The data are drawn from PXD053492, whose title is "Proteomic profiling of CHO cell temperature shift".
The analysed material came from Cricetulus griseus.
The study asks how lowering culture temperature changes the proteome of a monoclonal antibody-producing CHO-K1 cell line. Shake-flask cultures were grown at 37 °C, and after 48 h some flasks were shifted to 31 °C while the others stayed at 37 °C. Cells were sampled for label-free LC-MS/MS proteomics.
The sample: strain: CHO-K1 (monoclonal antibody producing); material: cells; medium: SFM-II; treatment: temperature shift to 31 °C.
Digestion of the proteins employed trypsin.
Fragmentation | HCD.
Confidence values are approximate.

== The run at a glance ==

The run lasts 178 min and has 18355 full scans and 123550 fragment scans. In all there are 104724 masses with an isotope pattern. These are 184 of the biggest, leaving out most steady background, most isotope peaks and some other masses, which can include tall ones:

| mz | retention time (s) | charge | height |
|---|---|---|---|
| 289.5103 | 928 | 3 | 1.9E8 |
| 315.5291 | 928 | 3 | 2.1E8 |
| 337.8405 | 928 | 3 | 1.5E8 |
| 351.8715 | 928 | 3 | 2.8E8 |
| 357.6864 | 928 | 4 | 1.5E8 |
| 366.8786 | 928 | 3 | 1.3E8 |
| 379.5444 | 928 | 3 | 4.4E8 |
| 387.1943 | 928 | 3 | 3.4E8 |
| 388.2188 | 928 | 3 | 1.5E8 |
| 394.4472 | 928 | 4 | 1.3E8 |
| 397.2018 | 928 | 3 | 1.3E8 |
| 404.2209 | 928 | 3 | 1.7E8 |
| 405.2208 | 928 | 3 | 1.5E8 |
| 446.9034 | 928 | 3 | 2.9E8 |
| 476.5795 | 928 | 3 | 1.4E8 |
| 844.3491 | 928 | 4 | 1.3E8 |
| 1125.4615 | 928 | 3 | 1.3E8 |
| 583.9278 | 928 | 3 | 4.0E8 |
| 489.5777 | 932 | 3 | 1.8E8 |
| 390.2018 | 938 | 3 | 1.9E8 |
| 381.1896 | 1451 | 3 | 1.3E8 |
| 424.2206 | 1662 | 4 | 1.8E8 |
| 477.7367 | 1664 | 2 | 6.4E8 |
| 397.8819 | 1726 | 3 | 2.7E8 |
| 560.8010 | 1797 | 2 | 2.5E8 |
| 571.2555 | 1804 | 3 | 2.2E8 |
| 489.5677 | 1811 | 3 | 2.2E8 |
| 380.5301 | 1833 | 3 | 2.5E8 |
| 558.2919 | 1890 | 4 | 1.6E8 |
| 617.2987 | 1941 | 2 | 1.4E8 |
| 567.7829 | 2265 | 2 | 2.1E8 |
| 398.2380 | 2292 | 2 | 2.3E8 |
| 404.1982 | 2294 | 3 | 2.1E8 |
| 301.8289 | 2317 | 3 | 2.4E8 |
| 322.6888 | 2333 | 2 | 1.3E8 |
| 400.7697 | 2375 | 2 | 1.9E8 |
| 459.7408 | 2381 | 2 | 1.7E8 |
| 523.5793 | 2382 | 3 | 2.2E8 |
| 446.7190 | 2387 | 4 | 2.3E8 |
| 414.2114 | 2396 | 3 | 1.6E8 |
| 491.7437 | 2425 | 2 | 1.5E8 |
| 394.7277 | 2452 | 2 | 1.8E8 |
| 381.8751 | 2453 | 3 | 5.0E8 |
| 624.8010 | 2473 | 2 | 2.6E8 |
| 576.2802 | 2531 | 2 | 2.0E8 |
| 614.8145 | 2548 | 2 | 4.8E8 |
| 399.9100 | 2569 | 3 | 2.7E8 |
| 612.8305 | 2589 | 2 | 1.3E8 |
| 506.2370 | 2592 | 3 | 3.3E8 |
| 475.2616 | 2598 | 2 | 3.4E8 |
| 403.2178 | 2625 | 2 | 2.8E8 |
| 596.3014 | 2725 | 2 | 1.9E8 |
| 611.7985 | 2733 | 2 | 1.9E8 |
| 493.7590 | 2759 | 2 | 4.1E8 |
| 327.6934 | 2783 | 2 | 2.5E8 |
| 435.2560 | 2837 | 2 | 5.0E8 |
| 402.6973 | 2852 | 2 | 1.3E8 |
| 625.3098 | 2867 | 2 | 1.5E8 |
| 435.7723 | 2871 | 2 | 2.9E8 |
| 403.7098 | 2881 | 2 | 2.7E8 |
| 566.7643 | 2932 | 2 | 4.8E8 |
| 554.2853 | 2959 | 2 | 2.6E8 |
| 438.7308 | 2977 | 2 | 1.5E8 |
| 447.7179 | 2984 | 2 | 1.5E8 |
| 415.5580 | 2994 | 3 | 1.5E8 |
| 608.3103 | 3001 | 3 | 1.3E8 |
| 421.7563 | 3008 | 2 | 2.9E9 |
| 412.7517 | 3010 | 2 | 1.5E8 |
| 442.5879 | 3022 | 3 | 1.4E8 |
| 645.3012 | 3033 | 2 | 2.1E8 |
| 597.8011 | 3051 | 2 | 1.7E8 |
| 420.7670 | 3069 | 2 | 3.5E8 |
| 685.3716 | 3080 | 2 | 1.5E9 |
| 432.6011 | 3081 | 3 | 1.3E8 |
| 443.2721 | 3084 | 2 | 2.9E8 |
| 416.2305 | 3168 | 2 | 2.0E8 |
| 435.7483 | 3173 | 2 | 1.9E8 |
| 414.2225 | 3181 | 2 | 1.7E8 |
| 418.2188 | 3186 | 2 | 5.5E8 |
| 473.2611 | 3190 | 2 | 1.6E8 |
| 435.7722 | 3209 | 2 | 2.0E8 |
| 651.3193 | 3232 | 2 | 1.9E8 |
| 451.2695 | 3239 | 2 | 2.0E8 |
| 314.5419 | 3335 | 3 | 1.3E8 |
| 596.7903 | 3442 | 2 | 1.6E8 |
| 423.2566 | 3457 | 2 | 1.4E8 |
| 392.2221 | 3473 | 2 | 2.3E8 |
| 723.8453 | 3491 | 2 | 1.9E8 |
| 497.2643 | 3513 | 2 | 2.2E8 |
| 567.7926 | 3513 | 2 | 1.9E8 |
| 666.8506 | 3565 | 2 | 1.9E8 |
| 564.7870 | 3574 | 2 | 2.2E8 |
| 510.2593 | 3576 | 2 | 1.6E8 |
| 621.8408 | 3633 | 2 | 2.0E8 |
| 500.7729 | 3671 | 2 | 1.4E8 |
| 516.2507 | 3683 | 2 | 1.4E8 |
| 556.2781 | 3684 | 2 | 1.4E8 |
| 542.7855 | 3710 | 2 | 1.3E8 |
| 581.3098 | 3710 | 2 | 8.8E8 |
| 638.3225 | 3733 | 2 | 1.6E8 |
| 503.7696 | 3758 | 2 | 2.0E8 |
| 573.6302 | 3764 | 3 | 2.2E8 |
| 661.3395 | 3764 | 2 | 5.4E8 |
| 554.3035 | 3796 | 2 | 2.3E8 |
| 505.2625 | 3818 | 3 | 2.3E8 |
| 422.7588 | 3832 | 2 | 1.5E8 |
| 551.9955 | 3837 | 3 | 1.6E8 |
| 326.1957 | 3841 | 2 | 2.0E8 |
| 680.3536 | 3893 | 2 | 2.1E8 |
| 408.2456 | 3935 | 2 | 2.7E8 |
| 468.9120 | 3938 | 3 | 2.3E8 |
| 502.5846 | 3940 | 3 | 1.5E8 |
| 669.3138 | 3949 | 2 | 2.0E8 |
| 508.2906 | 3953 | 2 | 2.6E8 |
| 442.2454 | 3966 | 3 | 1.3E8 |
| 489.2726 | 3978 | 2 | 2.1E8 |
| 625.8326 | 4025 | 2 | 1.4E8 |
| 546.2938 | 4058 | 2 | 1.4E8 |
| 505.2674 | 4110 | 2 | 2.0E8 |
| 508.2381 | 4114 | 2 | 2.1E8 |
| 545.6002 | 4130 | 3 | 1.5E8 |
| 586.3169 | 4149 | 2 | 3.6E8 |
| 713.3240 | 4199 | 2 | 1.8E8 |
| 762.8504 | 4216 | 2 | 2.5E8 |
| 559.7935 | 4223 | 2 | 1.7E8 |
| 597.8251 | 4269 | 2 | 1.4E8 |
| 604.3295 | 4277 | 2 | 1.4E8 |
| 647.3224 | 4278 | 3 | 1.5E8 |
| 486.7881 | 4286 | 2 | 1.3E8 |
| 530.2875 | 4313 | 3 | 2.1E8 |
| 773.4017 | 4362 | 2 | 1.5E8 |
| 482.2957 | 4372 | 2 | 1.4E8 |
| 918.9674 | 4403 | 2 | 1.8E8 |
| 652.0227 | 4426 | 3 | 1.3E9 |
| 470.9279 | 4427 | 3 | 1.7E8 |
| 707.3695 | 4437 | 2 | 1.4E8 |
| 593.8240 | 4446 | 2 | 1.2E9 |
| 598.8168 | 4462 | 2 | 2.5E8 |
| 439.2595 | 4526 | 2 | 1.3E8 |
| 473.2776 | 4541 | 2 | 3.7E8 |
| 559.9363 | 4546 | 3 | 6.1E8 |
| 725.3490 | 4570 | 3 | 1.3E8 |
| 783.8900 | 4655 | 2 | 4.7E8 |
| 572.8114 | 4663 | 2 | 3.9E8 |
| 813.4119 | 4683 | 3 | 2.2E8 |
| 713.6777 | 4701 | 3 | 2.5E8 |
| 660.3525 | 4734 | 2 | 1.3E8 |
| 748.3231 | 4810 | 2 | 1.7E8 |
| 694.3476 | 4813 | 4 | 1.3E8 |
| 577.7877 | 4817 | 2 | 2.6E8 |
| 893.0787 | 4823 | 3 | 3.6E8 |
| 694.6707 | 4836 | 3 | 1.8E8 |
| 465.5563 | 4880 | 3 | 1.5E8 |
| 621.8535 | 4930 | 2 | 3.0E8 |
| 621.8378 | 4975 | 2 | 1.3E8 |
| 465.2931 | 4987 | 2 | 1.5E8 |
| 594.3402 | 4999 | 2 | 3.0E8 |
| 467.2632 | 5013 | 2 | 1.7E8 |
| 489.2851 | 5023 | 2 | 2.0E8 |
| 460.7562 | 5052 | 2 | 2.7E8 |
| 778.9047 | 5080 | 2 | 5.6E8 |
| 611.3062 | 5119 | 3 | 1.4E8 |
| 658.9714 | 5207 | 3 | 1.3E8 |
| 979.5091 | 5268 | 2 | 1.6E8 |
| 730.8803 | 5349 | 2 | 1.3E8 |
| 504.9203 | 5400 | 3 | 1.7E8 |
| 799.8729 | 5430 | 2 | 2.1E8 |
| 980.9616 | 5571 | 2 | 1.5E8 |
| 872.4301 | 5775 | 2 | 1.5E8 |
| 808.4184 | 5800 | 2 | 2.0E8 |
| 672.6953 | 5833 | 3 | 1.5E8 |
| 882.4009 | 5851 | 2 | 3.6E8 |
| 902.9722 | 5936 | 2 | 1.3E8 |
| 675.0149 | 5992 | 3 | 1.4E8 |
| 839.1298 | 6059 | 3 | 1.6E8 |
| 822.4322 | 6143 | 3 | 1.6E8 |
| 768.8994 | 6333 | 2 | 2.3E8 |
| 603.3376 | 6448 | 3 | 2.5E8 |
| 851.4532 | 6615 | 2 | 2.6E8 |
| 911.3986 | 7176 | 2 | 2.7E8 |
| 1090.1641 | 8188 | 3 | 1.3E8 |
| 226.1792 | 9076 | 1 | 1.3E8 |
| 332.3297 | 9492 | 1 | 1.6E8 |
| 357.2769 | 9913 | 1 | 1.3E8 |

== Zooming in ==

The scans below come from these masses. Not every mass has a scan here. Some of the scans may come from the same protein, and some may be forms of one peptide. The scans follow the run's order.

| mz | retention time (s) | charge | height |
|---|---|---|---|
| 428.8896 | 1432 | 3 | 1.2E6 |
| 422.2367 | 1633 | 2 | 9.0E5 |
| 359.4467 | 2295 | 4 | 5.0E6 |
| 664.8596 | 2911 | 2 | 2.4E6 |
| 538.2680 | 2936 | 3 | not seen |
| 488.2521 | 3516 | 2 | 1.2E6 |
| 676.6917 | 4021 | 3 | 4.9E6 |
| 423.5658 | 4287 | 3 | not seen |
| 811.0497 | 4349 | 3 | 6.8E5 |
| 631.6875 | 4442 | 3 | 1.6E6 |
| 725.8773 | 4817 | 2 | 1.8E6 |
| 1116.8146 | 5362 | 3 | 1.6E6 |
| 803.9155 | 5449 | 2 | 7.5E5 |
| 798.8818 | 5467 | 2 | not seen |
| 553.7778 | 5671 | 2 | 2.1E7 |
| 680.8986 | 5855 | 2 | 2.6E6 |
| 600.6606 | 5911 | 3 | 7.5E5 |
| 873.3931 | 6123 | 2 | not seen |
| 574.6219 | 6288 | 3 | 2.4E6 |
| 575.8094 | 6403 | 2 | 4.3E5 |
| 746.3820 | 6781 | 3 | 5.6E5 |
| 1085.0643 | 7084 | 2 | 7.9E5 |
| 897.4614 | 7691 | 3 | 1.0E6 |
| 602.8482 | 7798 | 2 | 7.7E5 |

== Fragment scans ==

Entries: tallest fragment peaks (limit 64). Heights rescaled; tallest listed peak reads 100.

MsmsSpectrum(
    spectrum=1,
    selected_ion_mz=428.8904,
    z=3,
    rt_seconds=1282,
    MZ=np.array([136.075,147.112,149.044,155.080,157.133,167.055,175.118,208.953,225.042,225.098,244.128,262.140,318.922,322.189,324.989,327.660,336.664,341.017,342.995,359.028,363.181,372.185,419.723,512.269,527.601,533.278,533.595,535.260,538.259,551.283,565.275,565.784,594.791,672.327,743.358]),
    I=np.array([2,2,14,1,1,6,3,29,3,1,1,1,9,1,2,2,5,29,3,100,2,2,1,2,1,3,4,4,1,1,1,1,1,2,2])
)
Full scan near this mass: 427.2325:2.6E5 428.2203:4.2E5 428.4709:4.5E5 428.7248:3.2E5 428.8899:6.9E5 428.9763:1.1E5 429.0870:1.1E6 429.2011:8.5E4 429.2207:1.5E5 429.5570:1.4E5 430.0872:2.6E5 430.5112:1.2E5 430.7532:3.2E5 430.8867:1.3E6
Matched peaks:
147.112  y(1) +K
262.140  y(2) +D
419.723  y(7)^2
512.269  b(10)^2
244.128  y(2)-H2O
136.075  imm(Y)
Proposed sequence: GFGGKYGIDKDK, 45%
Source protein: Src substrate cortactin (Cttn, G3HQ69), if the peptide is right

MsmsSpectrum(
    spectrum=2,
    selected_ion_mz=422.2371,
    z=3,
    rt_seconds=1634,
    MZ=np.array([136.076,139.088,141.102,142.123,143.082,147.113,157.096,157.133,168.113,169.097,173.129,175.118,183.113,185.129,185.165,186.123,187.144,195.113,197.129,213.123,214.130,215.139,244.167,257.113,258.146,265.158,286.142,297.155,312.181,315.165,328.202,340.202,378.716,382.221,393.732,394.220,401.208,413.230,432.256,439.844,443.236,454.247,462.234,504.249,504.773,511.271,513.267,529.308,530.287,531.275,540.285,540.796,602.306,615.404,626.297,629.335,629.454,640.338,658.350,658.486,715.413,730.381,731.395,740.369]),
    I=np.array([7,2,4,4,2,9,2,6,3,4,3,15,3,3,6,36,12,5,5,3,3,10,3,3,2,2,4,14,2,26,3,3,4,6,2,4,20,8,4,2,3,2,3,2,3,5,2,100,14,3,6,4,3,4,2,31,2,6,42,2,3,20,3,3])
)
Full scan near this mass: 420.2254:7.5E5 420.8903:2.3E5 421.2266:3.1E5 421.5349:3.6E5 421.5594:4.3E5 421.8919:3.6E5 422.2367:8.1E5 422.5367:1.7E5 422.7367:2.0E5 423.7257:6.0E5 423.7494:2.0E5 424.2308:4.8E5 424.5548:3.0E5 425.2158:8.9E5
Matched peaks: no ion series assigned
Proposed sequence: unassigned

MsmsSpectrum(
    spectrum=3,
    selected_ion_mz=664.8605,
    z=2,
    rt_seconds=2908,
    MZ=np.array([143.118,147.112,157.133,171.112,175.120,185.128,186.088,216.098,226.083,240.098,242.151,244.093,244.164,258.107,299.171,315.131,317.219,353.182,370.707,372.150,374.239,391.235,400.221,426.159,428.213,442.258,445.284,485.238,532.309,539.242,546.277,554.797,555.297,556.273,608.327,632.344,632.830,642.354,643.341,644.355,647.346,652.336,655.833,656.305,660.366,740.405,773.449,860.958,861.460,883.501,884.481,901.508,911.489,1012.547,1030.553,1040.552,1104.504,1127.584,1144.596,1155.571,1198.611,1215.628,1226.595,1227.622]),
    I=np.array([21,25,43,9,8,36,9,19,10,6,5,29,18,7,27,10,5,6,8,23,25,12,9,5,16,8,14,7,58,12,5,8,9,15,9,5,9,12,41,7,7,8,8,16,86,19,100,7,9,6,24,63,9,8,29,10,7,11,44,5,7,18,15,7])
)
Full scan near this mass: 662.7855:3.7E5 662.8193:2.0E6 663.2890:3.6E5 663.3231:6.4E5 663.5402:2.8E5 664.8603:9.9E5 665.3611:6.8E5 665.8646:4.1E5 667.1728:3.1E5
Matched peaks:
147.112  y(1) +K
317.219  y(3) +GL
374.239  y(4) +G
532.309  y(6) +SA
660.366  y(7) +Q
773.449  y(8) +I
901.508  y(9) +Q
1030.553  y(10) +E
1144.596  y(11) +N
1215.628  y(12) +A
185.128  b(2) +LA
299.171  b(3) +N
428.213  b(4) +E
556.273  b(5) +Q
642.354  y(7)-H2O
643.341  y(7)-NH3
883.501  y(9)-H2O
884.481  y(9)-NH3
1012.547  y(10)-H2O
1198.611  y(12)-NH3
539.242  b(5)-NH3
157.133  a(2)
400.221  a(4)
143.118  internal GL-CO
171.112  internal GL
186.088  internal AN
216.098  internal QS
226.083  internal NE-H2O
240.098  internal EQ-H2O
242.151  internal QI
244.093  internal NE
258.107  internal EQ
315.131  internal ANE
372.150  internal NEQ
485.238  internal NEQI
Proposed sequence: LANEQIQSAGGLK, 99%
Source protein: Anthrax toxin receptor (Antxr2, G3I1L1)

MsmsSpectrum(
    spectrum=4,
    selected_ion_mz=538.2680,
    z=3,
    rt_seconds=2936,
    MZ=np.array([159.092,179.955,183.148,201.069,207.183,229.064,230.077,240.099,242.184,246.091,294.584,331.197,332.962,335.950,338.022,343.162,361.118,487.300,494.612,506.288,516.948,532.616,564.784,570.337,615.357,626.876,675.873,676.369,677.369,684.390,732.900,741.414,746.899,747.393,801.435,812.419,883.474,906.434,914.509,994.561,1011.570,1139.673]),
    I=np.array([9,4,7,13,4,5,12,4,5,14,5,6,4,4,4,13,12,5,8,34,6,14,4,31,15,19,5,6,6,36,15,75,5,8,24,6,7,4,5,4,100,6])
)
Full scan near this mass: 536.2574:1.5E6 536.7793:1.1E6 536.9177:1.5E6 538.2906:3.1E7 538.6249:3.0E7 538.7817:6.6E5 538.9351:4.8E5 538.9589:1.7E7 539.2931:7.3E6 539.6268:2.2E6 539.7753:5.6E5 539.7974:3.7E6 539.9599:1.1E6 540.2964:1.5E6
Matched peaks: no ion series assigned
Proposed sequence: unknown

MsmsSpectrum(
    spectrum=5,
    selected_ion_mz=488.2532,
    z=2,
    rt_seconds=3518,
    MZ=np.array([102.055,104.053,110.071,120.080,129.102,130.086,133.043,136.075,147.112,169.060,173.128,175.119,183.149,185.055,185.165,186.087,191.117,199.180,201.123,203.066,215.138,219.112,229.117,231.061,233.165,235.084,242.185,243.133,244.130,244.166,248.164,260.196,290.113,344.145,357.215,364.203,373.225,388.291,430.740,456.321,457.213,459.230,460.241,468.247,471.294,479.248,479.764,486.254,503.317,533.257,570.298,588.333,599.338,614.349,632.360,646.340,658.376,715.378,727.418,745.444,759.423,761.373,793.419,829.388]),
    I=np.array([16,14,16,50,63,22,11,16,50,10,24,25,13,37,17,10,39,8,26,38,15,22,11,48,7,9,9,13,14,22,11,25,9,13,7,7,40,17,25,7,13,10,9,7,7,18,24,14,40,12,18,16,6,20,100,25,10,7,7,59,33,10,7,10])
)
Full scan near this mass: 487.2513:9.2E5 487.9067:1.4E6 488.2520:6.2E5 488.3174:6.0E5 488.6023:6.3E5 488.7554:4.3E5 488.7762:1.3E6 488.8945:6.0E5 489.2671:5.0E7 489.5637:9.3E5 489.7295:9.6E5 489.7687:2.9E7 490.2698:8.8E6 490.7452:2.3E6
Matched peaks:
147.112  y(1) +K
260.196  y(2) +L
388.291  y(3) +K
503.317  y(4) +D
632.360  y(5) +E
745.444  y(6) +L
373.225  y(6)^2
430.740  y(7)^2 +D
231.061  b(2) +DD
344.145  b(3) +L
829.388  b(7)
129.102  y(1)-H2O
130.086  y(1)-NH3
242.185  y(2)-H2O
614.349  y(5)-H2O
203.066  a(2)
479.248  precursor-H2O^2
357.215  internal DKL
486.254  internal LEDK
102.055  imm(E)
Proposed sequence: DDLEDKLK, 99%
Source protein: Tubulin alpha-1B chain (H671_xg20191, A0A061HUU1)

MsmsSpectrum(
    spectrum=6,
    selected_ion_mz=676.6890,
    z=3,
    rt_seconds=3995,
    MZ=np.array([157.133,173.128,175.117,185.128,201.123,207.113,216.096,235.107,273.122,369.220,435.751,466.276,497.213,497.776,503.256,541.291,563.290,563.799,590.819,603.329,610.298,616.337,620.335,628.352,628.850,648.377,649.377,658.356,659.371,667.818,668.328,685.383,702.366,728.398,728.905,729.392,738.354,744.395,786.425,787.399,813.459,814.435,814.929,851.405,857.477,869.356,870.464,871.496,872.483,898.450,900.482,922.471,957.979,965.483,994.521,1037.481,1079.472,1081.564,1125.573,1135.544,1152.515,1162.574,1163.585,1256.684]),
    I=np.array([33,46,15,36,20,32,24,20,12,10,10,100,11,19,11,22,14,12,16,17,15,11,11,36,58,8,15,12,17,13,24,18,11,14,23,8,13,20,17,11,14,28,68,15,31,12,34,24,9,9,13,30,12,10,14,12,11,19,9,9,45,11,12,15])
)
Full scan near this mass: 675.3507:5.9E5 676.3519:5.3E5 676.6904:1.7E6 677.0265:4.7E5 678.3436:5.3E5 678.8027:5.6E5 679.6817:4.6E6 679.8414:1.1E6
Matched peaks:
175.117  y(1) +R
369.220  y(3) +PP
466.276  y(4) +P
603.329  y(5) +H
813.459  y(7) +PI
435.751  y(8)^2 +G
1256.684  y(12)
628.850  y(12)^2
685.383  y(13)^2 +I
728.905  y(14)^2 +S
786.425  y(15)^2 +D
814.929  y(16)^2 +G
922.471  y(18)^2 +SQ
957.979  y(19)^2 +A
185.128  b(2) +LA
620.335  y(12)-NH3^2
157.133  a(2)
Proposed sequence: LASQGDSIGSQ[+0.9840]LGPIHPPPR, 90%
Source protein: Far upstream element-binding protein 2 (Khsrp, A0A8C2QFZ8)

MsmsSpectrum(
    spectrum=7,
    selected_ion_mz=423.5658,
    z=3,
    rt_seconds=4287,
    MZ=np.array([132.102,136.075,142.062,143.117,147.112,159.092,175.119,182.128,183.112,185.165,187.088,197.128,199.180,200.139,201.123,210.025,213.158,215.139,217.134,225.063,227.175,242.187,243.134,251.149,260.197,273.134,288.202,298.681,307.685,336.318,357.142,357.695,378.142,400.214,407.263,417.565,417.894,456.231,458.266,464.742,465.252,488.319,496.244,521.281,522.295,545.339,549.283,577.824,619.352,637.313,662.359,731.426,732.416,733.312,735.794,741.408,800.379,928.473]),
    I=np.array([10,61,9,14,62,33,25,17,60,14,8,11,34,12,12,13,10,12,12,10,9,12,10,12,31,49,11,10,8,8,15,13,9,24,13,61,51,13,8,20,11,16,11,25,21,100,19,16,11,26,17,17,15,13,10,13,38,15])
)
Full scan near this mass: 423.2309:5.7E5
Matched peaks:
147.112  y(1) +K
260.197  y(2) +L
407.263  y(3) +F
522.295  y(4) +D
637.313  y(5) +D
800.379  y(6) +Y
928.473  y(7) +K
464.742  y(7)^2
521.281  y(8)^2 +L
242.187  y(2)-H2O
456.231  y(7)-NH3^2
307.685  b(5)-H2O^2
496.244  b(8)-H2O^2
200.139  a(2)
417.565  precursor-H2O^3
417.894  precursor-NH3^3
136.075  imm(Y)
Proposed sequence: QVLKYDDFLK, 99%
Source protein: Rho GTPase-activating protein 1 (Arhgap1, G3GYJ1)

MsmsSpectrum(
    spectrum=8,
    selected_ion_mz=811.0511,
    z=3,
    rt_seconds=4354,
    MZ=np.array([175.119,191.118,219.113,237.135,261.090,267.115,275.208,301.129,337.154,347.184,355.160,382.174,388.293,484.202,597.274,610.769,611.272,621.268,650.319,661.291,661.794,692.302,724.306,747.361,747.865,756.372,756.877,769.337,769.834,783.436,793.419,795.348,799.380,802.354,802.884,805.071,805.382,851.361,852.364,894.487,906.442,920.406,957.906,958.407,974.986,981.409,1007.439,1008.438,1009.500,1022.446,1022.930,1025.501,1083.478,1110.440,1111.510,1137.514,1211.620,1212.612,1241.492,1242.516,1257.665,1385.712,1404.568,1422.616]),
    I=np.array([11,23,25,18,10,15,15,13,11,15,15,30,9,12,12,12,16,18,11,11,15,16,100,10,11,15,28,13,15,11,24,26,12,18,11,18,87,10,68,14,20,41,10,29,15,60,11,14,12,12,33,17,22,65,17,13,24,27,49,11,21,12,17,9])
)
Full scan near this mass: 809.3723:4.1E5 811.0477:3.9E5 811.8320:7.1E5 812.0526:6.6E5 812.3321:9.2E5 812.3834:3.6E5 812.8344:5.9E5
Matched peaks:
275.208  y(2) +KK
388.293  y(3) +I
894.487  y(7)
1211.620  y(10) +TTD
756.372  y(12)^2 +YH
484.202  b(5)
621.268  b(6) +H
692.302  b(7) +A
805.382  b(8) +I
920.406  b(9) +D
1083.478  b(10) +Y
610.769  b(11)^2 +H
661.291  b(12)^2 +T
1422.616  b(13) +T
769.337  b(14)^2 +D
957.906  b(17)^2 +YVD
1022.446  b(18)^2 +E
747.361  y(12)-H2O^2
747.865  y(12)-NH3^2
355.160  internal N[-17.0265]GVT
611.272  b(11)^2 isotope
661.794  b(12)^2 isotope
756.877  y(12)^2 isotope
769.834  b(14)^2 isotope
Proposed sequence: EN[-17.0265]GVTHAIDYHTTDYVDEIKK, 55%
Source protein: Synaptic vesicle membrane protein VAT-1 homolog (A0A8C2LCW7), if the peptide is right

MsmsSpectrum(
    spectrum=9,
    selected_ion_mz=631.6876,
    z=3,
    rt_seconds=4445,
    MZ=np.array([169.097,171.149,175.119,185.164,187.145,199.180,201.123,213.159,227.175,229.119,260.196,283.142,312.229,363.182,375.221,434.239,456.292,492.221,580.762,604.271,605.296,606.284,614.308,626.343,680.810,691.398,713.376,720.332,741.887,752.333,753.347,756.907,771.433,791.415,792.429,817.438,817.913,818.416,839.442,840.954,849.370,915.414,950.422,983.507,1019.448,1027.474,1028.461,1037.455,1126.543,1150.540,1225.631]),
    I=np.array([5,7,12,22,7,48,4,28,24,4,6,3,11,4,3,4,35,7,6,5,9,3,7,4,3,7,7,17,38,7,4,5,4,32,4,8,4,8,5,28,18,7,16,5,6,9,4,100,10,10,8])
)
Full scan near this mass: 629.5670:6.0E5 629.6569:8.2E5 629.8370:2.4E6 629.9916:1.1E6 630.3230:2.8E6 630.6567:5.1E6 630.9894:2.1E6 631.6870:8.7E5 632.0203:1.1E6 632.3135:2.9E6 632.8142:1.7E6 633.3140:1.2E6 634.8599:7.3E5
Matched peaks:
175.119  y(1) +R
456.292  y(4) +PAL
771.433  y(7) +SLD
983.507  y(9) +PD
713.376  y(13)^2
741.887  y(14)^2 +G
791.415  y(15)^2 +V
840.954  y(16)^2 +V
213.159  b(2) +VL
312.229  b(3) +V
185.164  a(2)
Proposed sequence: VLVVGATNRPDSLDPALR, 90%
Source protein: Nuclear valosin-containing protein-like (Nvl, A0A8C2LNT3)
Probably co-isolated: LLSTEDIEGMR, 2+, precursor 632.31. Ions: b(2) 227.175, y(3) 363.182, y(4) 492.221, y(6) 720.332, y(8) 950.422, y(9) 1037.455, y(10) 1150.540

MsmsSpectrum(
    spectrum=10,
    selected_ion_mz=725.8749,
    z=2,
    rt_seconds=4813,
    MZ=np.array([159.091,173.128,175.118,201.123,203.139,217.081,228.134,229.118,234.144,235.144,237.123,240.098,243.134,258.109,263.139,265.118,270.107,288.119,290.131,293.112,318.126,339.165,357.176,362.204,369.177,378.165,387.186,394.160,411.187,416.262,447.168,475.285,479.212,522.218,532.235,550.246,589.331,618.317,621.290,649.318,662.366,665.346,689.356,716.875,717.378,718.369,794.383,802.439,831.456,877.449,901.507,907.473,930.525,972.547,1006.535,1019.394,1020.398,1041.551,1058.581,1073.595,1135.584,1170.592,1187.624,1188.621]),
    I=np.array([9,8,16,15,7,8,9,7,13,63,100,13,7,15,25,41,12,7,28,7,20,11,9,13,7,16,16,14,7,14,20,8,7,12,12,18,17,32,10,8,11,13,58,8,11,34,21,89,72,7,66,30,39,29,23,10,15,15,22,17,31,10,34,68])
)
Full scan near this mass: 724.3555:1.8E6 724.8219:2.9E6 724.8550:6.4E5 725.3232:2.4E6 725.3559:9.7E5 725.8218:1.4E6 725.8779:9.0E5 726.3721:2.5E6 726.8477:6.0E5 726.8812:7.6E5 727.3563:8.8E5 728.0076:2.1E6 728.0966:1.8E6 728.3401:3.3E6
Matched peaks:
175.118  y(1) +R
416.262  y(3) +LQ
618.317  y(5) +SD
689.356  y(6) +A
802.439  y(7) +L
901.507  y(8) +V
972.547  y(9) +A
1073.595  y(10) +T
1188.621  y(11) +D
263.139  b(2) +YV
378.165  b(3) +D
479.212  b(4) +T
550.246  b(5) +A
649.318  b(6) +V
532.235  b(5)-H2O
235.144  a(2)
716.875  precursor-H2O^2
201.123  internal DL-CO
217.081  internal DT
229.118  internal DL
270.107  internal DTA-H2O
288.119  internal DTA
357.176  internal DLQ
387.186  internal VDTA
717.378  precursor-H2O^2 isotope
Proposed sequence: YVDTAVLASDLQR, 99%
Source protein: Nuclear valosin-containing protein-like (Nvl, A0A8C2LNT3)

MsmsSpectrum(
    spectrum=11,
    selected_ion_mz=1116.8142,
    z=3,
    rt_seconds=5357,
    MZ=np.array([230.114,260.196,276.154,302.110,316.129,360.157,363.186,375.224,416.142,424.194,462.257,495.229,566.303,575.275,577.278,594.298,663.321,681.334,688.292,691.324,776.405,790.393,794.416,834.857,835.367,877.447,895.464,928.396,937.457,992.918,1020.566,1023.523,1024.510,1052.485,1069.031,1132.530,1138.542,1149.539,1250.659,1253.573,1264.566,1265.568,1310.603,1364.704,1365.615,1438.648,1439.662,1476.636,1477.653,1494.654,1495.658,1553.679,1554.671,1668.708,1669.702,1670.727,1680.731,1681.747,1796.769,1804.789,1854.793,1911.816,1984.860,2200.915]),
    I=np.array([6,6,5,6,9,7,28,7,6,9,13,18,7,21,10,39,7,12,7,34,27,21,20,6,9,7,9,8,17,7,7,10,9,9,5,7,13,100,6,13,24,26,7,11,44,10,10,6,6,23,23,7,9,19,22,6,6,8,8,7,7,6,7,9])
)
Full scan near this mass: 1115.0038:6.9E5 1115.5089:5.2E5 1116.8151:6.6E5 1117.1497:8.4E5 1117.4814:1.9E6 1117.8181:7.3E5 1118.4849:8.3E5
Matched peaks:
276.154  y(2) +EK
363.186  y(3) +S
462.257  y(4) +V
577.278  y(5) +D
691.324  y(6) +N
790.393  y(7) +V
937.457  y(8) +F
1052.485  y(9) +D
1149.539  y(10) +P
575.275  y(10)^2
1264.566  y(11) +D
1365.615  y(12) +T
1494.654  y(13) +E
1680.731  y(14) +W
230.114  b(3) +ASA
424.194  b(5) +GH
495.229  b(6) +A
594.298  b(7) +V
681.334  b(8) +S
794.416  b(9) +I
895.464  b(10) +T
1023.523  b(11) +Q
1138.542  b(12) +D
1253.573  b(13) +D
1310.603  b(14) +G
1438.648  b(16) +GA
1553.679  b(17) +D
1668.708  b(18) +D
834.857  b(18)^2
1854.793  b(19) +W
1476.636  y(13)-H2O
663.321  b(8)-H2O
776.405  b(9)-H2O
877.447  b(10)-H2O
566.303  a(7)
302.110  internal DW
316.129  internal WE
360.157  internal PDF
416.142  internal QDDG
688.292  internal PDFVND
1265.568  y(11) isotope
1439.662  b(16) isotope
1495.658  y(13) isotope
1554.671  b(17) isotope
1669.702  b(18) isotope
1681.747  y(14) isotope
Proposed sequence: ASAGHAVSITQDDGGADDWETDPDFVNDVSEK, 99%
Source protein: Src substrate cortactin (Cttn, G3HQ69)

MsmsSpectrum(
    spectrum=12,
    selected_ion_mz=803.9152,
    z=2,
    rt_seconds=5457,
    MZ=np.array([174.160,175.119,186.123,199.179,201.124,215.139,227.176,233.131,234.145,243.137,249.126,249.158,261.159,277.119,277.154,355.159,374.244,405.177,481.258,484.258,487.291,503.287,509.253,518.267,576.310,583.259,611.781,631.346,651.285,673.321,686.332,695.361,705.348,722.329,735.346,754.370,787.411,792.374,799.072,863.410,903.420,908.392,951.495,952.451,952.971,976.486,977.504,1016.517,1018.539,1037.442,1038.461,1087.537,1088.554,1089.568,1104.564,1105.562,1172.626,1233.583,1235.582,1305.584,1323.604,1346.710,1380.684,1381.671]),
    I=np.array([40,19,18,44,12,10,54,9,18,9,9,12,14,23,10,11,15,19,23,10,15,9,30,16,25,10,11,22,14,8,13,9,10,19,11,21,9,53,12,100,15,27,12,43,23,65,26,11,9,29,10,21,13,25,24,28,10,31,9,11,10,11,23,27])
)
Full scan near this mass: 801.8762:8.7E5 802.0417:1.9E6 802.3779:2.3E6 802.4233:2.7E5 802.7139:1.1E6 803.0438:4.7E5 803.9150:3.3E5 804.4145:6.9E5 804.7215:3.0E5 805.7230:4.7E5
Matched peaks:
234.145  y(2) +SK
705.348  y(6)
792.374  y(7) +S
863.410  y(8) +A
976.486  y(9) +L
1104.564  y(10) +Q
1233.583  y(11) +E
227.176  b(2) +LL
374.244  b(3) +F
503.287  b(4) +E
631.346  b(5) +Q
1087.537  y(10)-NH3
199.179  a(2)
405.177  internal FEQ
1105.562  y(10) isotope
Proposed sequence: LLFEQLASENEVSK, 99%
Source protein: GC-rich sequence DNA-binding factor 2 isoform X1 (Gcfc2, A0A9J7GFZ5)

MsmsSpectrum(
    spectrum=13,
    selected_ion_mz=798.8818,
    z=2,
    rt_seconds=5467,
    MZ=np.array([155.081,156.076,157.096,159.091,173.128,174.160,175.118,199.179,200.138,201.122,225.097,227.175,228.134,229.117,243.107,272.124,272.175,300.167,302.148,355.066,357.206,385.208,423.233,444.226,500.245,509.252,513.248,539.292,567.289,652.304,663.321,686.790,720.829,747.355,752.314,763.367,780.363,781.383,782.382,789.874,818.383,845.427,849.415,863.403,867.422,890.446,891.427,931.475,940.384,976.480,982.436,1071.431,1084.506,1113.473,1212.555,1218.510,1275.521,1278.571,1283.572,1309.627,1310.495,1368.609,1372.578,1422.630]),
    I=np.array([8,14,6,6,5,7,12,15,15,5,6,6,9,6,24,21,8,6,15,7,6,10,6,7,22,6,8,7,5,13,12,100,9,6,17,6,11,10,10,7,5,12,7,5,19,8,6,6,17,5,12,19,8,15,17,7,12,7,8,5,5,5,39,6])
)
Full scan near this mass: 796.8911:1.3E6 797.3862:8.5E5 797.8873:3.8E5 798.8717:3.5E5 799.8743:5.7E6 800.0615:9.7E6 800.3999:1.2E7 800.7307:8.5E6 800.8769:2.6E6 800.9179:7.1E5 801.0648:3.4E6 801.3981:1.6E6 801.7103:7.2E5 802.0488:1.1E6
Matched peaks:
845.427  y(9)
982.436  y(10) +D[+21.9819]
1113.473  y(11) +M
1212.555  y(12) +V
663.321  y(13)^2 +I
720.829  y(14)^2 +D
157.096  b(2) +GV
272.124  b(3) +D
385.208  b(4) +I
752.314  b(7) +VMD[+21.9819]
1278.571  b(13)
200.138  y(2)-H2O
201.122  y(2)-NH3
1422.630  y(14)-H2O
789.874  precursor-H2O^2
228.134  internal LGG
Proposed sequence: GVDIVMDPLGGSDTAK plus a sodium ion in place of a proton (+21.982 Da), site not determined, 40%
Source protein: Synaptic vesicle membrane protein VAT-1 homolog (A0A8C2LCW7), if the peptide is right

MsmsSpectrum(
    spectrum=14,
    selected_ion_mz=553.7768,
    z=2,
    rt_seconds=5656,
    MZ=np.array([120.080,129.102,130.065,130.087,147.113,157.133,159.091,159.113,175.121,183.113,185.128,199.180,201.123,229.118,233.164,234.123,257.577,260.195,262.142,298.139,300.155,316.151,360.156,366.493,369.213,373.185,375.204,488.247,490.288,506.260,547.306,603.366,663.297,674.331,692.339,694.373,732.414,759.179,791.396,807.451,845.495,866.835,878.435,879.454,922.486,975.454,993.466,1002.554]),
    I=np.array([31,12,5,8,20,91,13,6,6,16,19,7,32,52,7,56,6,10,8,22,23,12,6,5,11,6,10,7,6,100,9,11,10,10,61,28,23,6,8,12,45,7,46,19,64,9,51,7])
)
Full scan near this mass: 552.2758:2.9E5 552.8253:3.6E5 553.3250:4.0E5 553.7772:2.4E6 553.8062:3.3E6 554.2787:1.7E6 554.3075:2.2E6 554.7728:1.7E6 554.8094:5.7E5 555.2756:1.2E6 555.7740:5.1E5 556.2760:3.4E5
Matched peaks:
147.113  y(1) +K
262.142  y(2) +D
506.260  y(4) +PF
692.339  y(5) +W
791.396  y(6) +V
878.435  y(7) +S
993.466  y(8) +D
229.118  b(2) +ID
316.151  b(3) +S
129.102  y(1)-H2O
130.087  y(1)-NH3
488.247  y(4)-H2O
674.331  y(5)-H2O
975.454  y(8)-H2O
298.139  b(3)-H2O
201.123  a(2)
360.156  internal PFD
373.185  internal SVW
120.080  imm(F)
159.091  imm(W)
Proposed sequence: IDSVWPFDK, 99%
Source protein: Synaptic vesicle membrane protein VAT-1 homolog (A0A8C2LCW7)
Probably co-isolated: AIDLFTDAIK, 2+, precursor 553.81. Ions: b(2) 185.128, y(2) 260.195, b(3) 300.155, y(5) 547.306, y(6) 694.373, y(8) 922.486

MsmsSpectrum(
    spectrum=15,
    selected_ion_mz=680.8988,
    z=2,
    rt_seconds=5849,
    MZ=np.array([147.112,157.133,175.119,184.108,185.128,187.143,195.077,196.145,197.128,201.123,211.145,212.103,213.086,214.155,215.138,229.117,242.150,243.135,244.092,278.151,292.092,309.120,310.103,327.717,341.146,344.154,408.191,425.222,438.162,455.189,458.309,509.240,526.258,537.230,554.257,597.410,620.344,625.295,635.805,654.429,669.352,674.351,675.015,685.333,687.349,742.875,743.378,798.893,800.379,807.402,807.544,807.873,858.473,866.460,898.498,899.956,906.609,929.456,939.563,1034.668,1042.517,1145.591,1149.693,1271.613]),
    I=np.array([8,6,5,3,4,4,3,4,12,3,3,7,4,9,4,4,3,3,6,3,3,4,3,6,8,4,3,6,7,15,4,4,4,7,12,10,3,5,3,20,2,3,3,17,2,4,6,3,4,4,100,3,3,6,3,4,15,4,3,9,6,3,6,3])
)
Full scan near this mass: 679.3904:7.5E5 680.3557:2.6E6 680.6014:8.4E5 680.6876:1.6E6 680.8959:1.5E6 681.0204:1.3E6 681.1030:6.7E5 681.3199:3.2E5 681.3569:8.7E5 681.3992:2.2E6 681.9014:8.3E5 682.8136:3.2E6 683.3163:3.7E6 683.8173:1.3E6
Matched peaks:
175.119  y(1) +R
597.410  y(5)
807.544  y(7) +PI
906.609  y(8) +V
1034.668  y(9) +Q
1149.693  y(10) +D
212.103  b(2) +NP
455.189  b(4) +DQ
554.257  b(5) +V
195.077  b(2)-NH3
309.120  b(3)-H2O
310.103  b(3)-NH3
438.162  b(4)-NH3
537.230  b(5)-NH3
184.108  a(2)
526.258  a(5)
197.128  internal VP
211.145  internal PI
213.086  internal PD
244.092  internal DQ
341.146  internal PDQ
Proposed sequence: NPDQVPIPIVLR, 99%
Source protein: Rho GTPase-activating protein 1 (Arhgap1, G3GYJ1)

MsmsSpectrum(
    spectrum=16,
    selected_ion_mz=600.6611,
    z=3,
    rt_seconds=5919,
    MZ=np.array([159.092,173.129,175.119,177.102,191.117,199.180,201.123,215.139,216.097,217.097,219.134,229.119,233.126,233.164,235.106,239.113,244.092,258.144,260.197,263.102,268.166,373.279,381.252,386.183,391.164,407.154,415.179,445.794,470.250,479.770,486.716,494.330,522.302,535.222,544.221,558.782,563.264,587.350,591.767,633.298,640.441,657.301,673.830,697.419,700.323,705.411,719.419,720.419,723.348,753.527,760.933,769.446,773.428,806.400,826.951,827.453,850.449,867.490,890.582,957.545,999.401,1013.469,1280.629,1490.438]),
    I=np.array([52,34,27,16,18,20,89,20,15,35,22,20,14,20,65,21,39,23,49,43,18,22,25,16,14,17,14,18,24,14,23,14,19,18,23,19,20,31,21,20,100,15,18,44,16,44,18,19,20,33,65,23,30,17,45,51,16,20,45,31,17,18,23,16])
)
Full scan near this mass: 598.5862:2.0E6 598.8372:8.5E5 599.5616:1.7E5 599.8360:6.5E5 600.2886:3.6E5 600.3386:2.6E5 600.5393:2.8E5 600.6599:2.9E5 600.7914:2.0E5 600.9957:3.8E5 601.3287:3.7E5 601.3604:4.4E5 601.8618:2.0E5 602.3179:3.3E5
Matched peaks:
260.197  y(2) +LK
373.279  y(3) +I
640.441  y(6) +PAV
753.527  y(7) +L
890.582  y(8) +H
445.794  y(8)^2
705.411  y(12)^2
769.446  y(13)^2 +Q
826.951  y(14)^2 +D
263.102  b(2) +FD
391.164  b(3) +Q
760.933  y(13)-NH3^2
235.106  a(2)
268.166  internal PAV
381.252  internal LPAV
407.154  internal DQY
494.330  internal PAVIL
827.453  y(14)^2 isotope
Proposed sequence: FDQYNELHLPAVILK, 99%
Source protein: Rho GTPase-activating protein 1 (Arhgap1, G3GYJ1)

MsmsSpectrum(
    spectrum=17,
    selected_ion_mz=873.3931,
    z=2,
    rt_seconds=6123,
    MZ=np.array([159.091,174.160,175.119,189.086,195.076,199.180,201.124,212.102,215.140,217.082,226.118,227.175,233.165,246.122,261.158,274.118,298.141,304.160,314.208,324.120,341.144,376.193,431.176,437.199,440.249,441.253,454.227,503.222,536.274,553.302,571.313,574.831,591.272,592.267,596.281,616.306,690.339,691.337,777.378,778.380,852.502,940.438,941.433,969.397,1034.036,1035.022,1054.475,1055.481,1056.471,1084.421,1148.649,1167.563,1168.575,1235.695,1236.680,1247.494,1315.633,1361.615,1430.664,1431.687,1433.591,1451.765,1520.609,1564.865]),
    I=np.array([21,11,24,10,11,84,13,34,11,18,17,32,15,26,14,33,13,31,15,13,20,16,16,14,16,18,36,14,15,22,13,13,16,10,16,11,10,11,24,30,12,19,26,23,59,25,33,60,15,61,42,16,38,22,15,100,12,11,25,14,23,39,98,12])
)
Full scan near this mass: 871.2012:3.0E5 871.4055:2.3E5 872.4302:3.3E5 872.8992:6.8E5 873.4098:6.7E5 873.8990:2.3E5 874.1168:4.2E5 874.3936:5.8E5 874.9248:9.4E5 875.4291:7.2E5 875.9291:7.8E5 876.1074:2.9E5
Matched peaks: no ion series assigned
Proposed sequence: unidentified
A peptide near this m/z would explain some peaks: DTVDFLNYSVTADER, 2+, precursor 872.90. Ions: y(1) 175.119, b(2) 217.082, y(2) 304.160, b(4) 431.176, y(5) 591.272, y(6) 690.339, y(7) 777.378, y(8) 940.438, y(9) 1054.475, y(10) 1167.563

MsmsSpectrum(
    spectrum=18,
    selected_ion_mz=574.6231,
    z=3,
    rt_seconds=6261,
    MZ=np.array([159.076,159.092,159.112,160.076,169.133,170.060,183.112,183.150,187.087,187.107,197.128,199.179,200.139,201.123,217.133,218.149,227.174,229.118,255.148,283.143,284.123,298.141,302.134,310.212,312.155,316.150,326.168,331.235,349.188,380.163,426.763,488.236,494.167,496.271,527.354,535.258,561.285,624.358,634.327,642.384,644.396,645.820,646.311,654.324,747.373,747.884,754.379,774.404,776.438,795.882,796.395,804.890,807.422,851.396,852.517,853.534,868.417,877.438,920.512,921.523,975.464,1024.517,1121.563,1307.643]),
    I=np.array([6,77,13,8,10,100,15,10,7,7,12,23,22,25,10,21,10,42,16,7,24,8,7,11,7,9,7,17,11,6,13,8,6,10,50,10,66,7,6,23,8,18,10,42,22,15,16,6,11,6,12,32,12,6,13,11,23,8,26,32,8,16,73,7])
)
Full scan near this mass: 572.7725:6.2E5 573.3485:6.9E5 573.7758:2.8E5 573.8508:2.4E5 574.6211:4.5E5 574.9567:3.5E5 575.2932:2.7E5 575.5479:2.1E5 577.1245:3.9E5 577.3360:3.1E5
Relative to scan 14, this peptide measures about 615.31 Da heavier. Shared peaks include scan 14's b(2) and b(3). Shifted by that mass: that scan's y(2) to 877.438 (y(8) here), y(4) to 1121.563 (y(10) here), y(5) to 1307.643 (y(11) here).
Matched peaks:
349.188  y(3) +AMK
535.258  y(5) +AD
634.327  y(6) +V
877.438  y(8) +DK
1024.517  y(9) +F
1121.563  y(10) +P
561.285  y(10)^2
1307.643  y(11) +W
654.324  y(11)^2
747.373  y(13)^2 +SV
804.890  y(14)^2 +D
229.118  b(2) +ID
316.150  b(3) +S
645.820  y(11)-NH3^2
795.882  y(14)-H2O^2
298.141  b(3)-H2O
201.123  a(2)
159.112  internal SV-CO
187.107  internal SV
284.123  internal DSV-H2O
302.134  internal DSV
159.092  imm(W)
Proposed sequence: IDSVWPFDKVADAMK, 98%
Source protein: Synaptic vesicle membrane protein VAT-1 homolog (A0A8C2LCW7)

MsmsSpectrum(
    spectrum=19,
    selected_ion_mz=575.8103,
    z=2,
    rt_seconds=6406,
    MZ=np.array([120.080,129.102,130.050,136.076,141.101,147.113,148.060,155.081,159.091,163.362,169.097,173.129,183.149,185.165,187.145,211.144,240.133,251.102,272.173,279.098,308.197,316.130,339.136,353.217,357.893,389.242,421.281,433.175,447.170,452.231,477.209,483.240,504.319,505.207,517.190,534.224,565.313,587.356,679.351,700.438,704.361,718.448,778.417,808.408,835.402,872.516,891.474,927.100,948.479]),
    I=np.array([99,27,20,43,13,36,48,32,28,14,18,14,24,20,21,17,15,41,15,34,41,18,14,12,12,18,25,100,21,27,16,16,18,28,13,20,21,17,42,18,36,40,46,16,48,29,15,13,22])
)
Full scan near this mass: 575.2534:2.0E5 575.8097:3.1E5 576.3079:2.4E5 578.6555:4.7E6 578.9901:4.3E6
Matched peaks:
148.060  y(1) +E
279.098  y(2) +M
433.175  y(4) +PG
534.224  y(5) +T
211.144  b(2) +LP
308.197  b(3) +P
421.281  b(4) +L
718.448  b(7) +PVT
872.516  b(9) +PG
130.050  y(1)-H2O
700.438  b(7)-H2O
183.149  a(2)
504.319  internal PPLPV
Proposed sequence: LPPLPVTPGME, 99%
Source protein: Synaptic vesicle membrane protein VAT-1 homolog (A0A8C2LCW7)

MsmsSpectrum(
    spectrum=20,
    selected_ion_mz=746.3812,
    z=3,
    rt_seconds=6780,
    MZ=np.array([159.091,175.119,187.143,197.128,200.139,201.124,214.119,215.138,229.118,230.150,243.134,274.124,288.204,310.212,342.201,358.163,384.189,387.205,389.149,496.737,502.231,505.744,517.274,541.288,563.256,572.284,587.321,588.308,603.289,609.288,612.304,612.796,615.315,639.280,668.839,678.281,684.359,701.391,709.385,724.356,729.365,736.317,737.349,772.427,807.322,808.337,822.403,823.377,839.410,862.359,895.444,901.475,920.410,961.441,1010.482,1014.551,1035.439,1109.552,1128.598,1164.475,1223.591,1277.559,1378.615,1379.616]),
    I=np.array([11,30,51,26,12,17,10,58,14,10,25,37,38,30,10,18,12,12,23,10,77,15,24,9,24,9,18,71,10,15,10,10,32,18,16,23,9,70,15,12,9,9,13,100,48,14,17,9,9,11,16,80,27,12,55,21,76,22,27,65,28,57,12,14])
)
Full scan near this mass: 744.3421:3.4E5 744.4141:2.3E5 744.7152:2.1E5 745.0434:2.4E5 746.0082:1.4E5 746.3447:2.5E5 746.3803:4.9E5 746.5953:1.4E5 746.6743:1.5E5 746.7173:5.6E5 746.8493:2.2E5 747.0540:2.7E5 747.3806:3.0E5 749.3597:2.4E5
Matched peaks:
175.119  y(1) +R
288.204  y(2) +L
517.274  y(4) +ND
588.308  y(5) +A
701.391  y(6) +I
772.427  y(7) +A
901.475  y(8) +E
1014.551  y(9) +L
1128.598  y(10) +N
709.385  b(7)
895.444  b(9) +GE
1010.482  b(10) +D
505.744  b(10)^2
1109.552  b(11) +V
1223.591  b(12) +N
612.304  b(12)^2
668.839  b(13)^2 +L
684.359  y(6)-NH3
342.201  y(6)-H2O^2
384.189  b(4)-H2O
496.737  b(10)-H2O^2
603.289  b(12)-H2O^2
724.356  b(14)-H2O^2
201.124  internal DL-CO
214.119  internal VN
215.138  internal LE-CO
229.118  internal DL
230.150  internal TK
243.134  internal LE
609.288  internal PPLGED
Proposed sequence: N[+0.9840]GTKPPLGEDVNLEAIANDLR, 95%
Source protein: Nuclear valosin-containing protein-like (Nvl, A0A8C2LNT3)

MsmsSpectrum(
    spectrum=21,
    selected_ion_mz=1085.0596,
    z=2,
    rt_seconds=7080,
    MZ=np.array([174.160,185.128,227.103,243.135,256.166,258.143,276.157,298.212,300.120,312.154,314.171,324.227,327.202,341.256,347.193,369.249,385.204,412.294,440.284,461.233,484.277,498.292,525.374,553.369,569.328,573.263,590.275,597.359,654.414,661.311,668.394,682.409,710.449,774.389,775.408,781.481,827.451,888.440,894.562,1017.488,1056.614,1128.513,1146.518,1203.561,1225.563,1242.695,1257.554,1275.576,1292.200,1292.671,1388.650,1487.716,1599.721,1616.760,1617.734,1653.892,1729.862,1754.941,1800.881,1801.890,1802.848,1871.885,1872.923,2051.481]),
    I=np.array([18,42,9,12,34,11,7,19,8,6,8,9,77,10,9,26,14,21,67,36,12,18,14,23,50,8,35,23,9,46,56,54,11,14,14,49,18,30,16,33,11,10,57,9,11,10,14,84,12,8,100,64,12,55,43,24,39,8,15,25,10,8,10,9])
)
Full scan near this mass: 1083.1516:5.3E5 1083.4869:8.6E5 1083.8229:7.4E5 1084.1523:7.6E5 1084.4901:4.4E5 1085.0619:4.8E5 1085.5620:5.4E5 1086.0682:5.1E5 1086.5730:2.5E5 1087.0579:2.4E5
Matched peaks:
276.157  y(2) +EK
347.193  y(3) +A
461.233  y(4) +N
590.275  y(5) +E
661.311  y(6) +A
774.389  y(7) +L
888.440  y(8) +N
1017.488  y(9) +E
1146.518  y(10) +E
1275.576  y(11) +E
1388.650  y(12) +L
1487.716  y(13) +V
1616.760  y(14) +E
1729.862  y(15) +L
1800.881  y(16) +A
185.128  b(2) +IA
298.212  b(3) +I
369.249  b(4) +A
440.284  b(5) +A
553.369  b(6) +L
682.409  b(7) +E
781.481  b(8) +V
894.562  b(9) +L
258.143  y(2)-H2O
1128.513  y(10)-H2O
1257.554  y(11)-H2O
1599.721  y(14)-NH3
341.256  a(4)
525.374  a(6)
654.414  a(7)
243.135  internal LE
256.166  internal AIA
314.171  internal ALE
327.202  internal AIAA
385.204  internal AALE
1801.890  y(16) isotope
Proposed sequence: IAIAALEVLEEENLAENAEK, 99%
Source protein: Ornithine aminotransferase (Oat, G3HVE0)

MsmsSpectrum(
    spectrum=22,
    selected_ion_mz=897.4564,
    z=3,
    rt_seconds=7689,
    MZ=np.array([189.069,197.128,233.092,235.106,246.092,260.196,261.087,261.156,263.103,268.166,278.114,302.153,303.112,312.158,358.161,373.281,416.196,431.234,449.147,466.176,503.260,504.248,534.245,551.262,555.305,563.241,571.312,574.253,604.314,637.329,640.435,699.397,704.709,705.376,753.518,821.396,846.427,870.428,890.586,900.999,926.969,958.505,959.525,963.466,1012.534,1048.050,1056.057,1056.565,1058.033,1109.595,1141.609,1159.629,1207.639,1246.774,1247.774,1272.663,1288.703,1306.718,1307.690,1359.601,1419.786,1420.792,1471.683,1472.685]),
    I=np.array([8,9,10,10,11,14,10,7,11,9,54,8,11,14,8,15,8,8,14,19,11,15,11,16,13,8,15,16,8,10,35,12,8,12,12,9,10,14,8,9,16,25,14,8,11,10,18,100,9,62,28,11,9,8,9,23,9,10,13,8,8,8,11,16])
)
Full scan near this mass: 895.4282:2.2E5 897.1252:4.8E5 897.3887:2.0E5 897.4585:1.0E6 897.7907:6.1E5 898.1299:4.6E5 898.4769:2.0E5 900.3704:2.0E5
Against scan 16, the neutral mass is about 890.39 Da heavier. Shared peaks include scan 16's y(2), y(3), y(6), y(7) and y(8).
Matched peaks:
260.196  y(2) +LK
373.281  y(3) +I
640.435  y(6) +PAV
753.518  y(7) +L
890.586  y(8) +H
1246.774  y(11) +NEL
958.505  y(16)^2
1056.565  y(18)^2 +PV
1141.609  y(20)^2 +GL
278.114  b(2) +YN
466.176  b(4) +MG
1048.050  y(18)-NH3^2
261.087  b(2)-NH3
449.147  b(4)-NH3
268.166  internal GLP
302.153  internal MGL
303.112  internal NMG
312.158  internal PVD
416.196  internal NMGL
574.253  internal PVDFD
1247.774  y(11) isotope
Proposed sequence: YNMGLPVDFDQ[+0.9840]YNELHLPAVILK, 60%; alternatively YNMGLPVDFDQYN[+0.9840]ELHLPAVILK, 30%; alternatively YNMGLPVDFDQYNELHLPAVILK as its M+1 isotope, 5%
Source protein: Rho GTPase-activating protein 1 (Arhgap1, G3GYJ1)

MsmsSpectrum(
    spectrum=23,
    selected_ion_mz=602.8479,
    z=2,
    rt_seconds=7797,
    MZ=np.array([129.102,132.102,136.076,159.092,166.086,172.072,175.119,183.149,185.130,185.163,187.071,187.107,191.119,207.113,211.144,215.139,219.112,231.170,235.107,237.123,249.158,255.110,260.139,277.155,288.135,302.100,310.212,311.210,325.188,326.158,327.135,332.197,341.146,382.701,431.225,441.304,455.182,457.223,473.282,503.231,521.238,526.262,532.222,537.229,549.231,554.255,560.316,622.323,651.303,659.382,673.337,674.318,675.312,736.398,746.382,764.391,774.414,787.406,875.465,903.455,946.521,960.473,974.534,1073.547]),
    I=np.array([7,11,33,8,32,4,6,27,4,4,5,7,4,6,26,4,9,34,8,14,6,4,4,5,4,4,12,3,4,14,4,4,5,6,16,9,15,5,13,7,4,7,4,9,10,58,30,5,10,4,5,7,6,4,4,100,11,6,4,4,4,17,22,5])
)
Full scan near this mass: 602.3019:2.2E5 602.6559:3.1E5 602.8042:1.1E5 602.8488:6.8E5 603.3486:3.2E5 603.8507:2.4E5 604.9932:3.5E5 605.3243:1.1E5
Against scan 15, this peptide measures about 156.10 Da lighter. The peaks in common include scan 15's b(4) and b(5). Shifted by that mass: scan 15's y(5) to 441.304 (y(4) here).
Matched peaks:
132.102  y(1) +L
231.170  y(2) +V
441.304  y(4) +PI
327.135  b(3) +NPD
455.182  b(4) +Q
554.255  b(5) +V
651.303  b(6) +P
764.391  b(7) +I
974.534  b(9) +PI
537.229  b(5)-NH3
746.382  b(7)-H2O
526.262  a(5)
736.398  a(7)
310.212  internal VPI
325.188  internal QVP
341.146  internal PDQ
Proposed sequence: NPDQVPIPIVL, 95%
Source protein: Rho GTPase-activating protein 1 (Arhgap1, G3GYJ1)

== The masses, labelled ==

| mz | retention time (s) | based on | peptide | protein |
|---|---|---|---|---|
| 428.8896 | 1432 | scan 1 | GFGGKYGIDKDK (only a guess) | Cttn, if the peptide is right |
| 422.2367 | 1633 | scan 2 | not assigned | - |
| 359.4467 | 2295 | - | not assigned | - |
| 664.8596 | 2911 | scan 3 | LANEQIQSAGGLK | Antxr2 |
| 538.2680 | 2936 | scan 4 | not assigned | - |
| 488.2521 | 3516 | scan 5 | DDLEDKLK | Tubulin alpha-1B chain (A0A061HUU1) |
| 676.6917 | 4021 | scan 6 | LASQGDSIGSQ[+0.9840]LGPIHPPPR | Khsrp |
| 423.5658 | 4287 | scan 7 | QVLKYDDFLK | Arhgap1 |
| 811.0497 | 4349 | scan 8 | EN[-17.0265]GVTHAIDYHTTDYVDEIKK (uncertain) | Synaptic vesicle membrane protein VAT-1 homolog (A0A8C2LCW7), if the peptide is right |
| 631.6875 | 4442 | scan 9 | VLVVGATNRPDSLDPALR | Nvl |
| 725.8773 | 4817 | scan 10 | YVDTAVLASDLQR | Nvl |
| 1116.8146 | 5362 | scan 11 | ASAGHAVSITQDDGGADDWETDPDFVNDVSEK | Cttn |
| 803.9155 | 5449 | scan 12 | LLFEQLASENEVSK | Gcfc2 |
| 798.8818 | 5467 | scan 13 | GVDIVMDPLGGSDTAK and a sodium ion in place of a proton (+21.982 Da), position not fixed by the fragments (only a guess) | Synaptic vesicle membrane protein VAT-1 homolog (A0A8C2LCW7), if the peptide is right |
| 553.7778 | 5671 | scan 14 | IDSVWPFDK | Synaptic vesicle membrane protein VAT-1 homolog (A0A8C2LCW7) |
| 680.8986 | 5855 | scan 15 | NPDQVPIPIVLR | Arhgap1 |
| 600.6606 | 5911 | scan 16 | FDQYNELHLPAVILK | Arhgap1 |
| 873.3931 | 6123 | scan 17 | not assigned | - |
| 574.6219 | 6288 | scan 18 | IDSVWPFDKVADAMK | Synaptic vesicle membrane protein VAT-1 homolog (A0A8C2LCW7) |
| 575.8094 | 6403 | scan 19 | LPPLPVTPGME | Synaptic vesicle membrane protein VAT-1 homolog (A0A8C2LCW7) |
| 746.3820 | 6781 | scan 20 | N[+0.9840]GTKPPLGEDVNLEAIANDLR | Nvl |
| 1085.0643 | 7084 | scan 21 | IAIAALEVLEEENLAENAEK | Oat |
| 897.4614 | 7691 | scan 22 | YNMGLPVDFDQ[+0.9840]YNELHLPAVILK (modification uncertain) | Arhgap1 |
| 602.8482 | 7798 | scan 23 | NPDQVPIPIVL | Arhgap1 |

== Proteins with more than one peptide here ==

- Scans 7, 15, 16, 22 and 23: 5 peptides of Rho GTPase-activating protein 1 (Arhgap1, G3GYJ1). These scans cover residues 209-218, 253-264 and 297-319 of its 439 residues.
- Scans 9, 10 and 20: 3 peptides of Nuclear valosin-containing protein-like (Nvl, A0A8C2LNT3). These scans cover residues 29-41, 403-420 and 762-782 of its 854 residues.
- Scans 14, 18 and 19: 3 peptides of Synaptic vesicle membrane protein VAT-1 homolog (A0A8C2LCW7). These scans cover residues 116-126 and 371-385 of its 406 residues. Scans 8 and 13 may belong here too.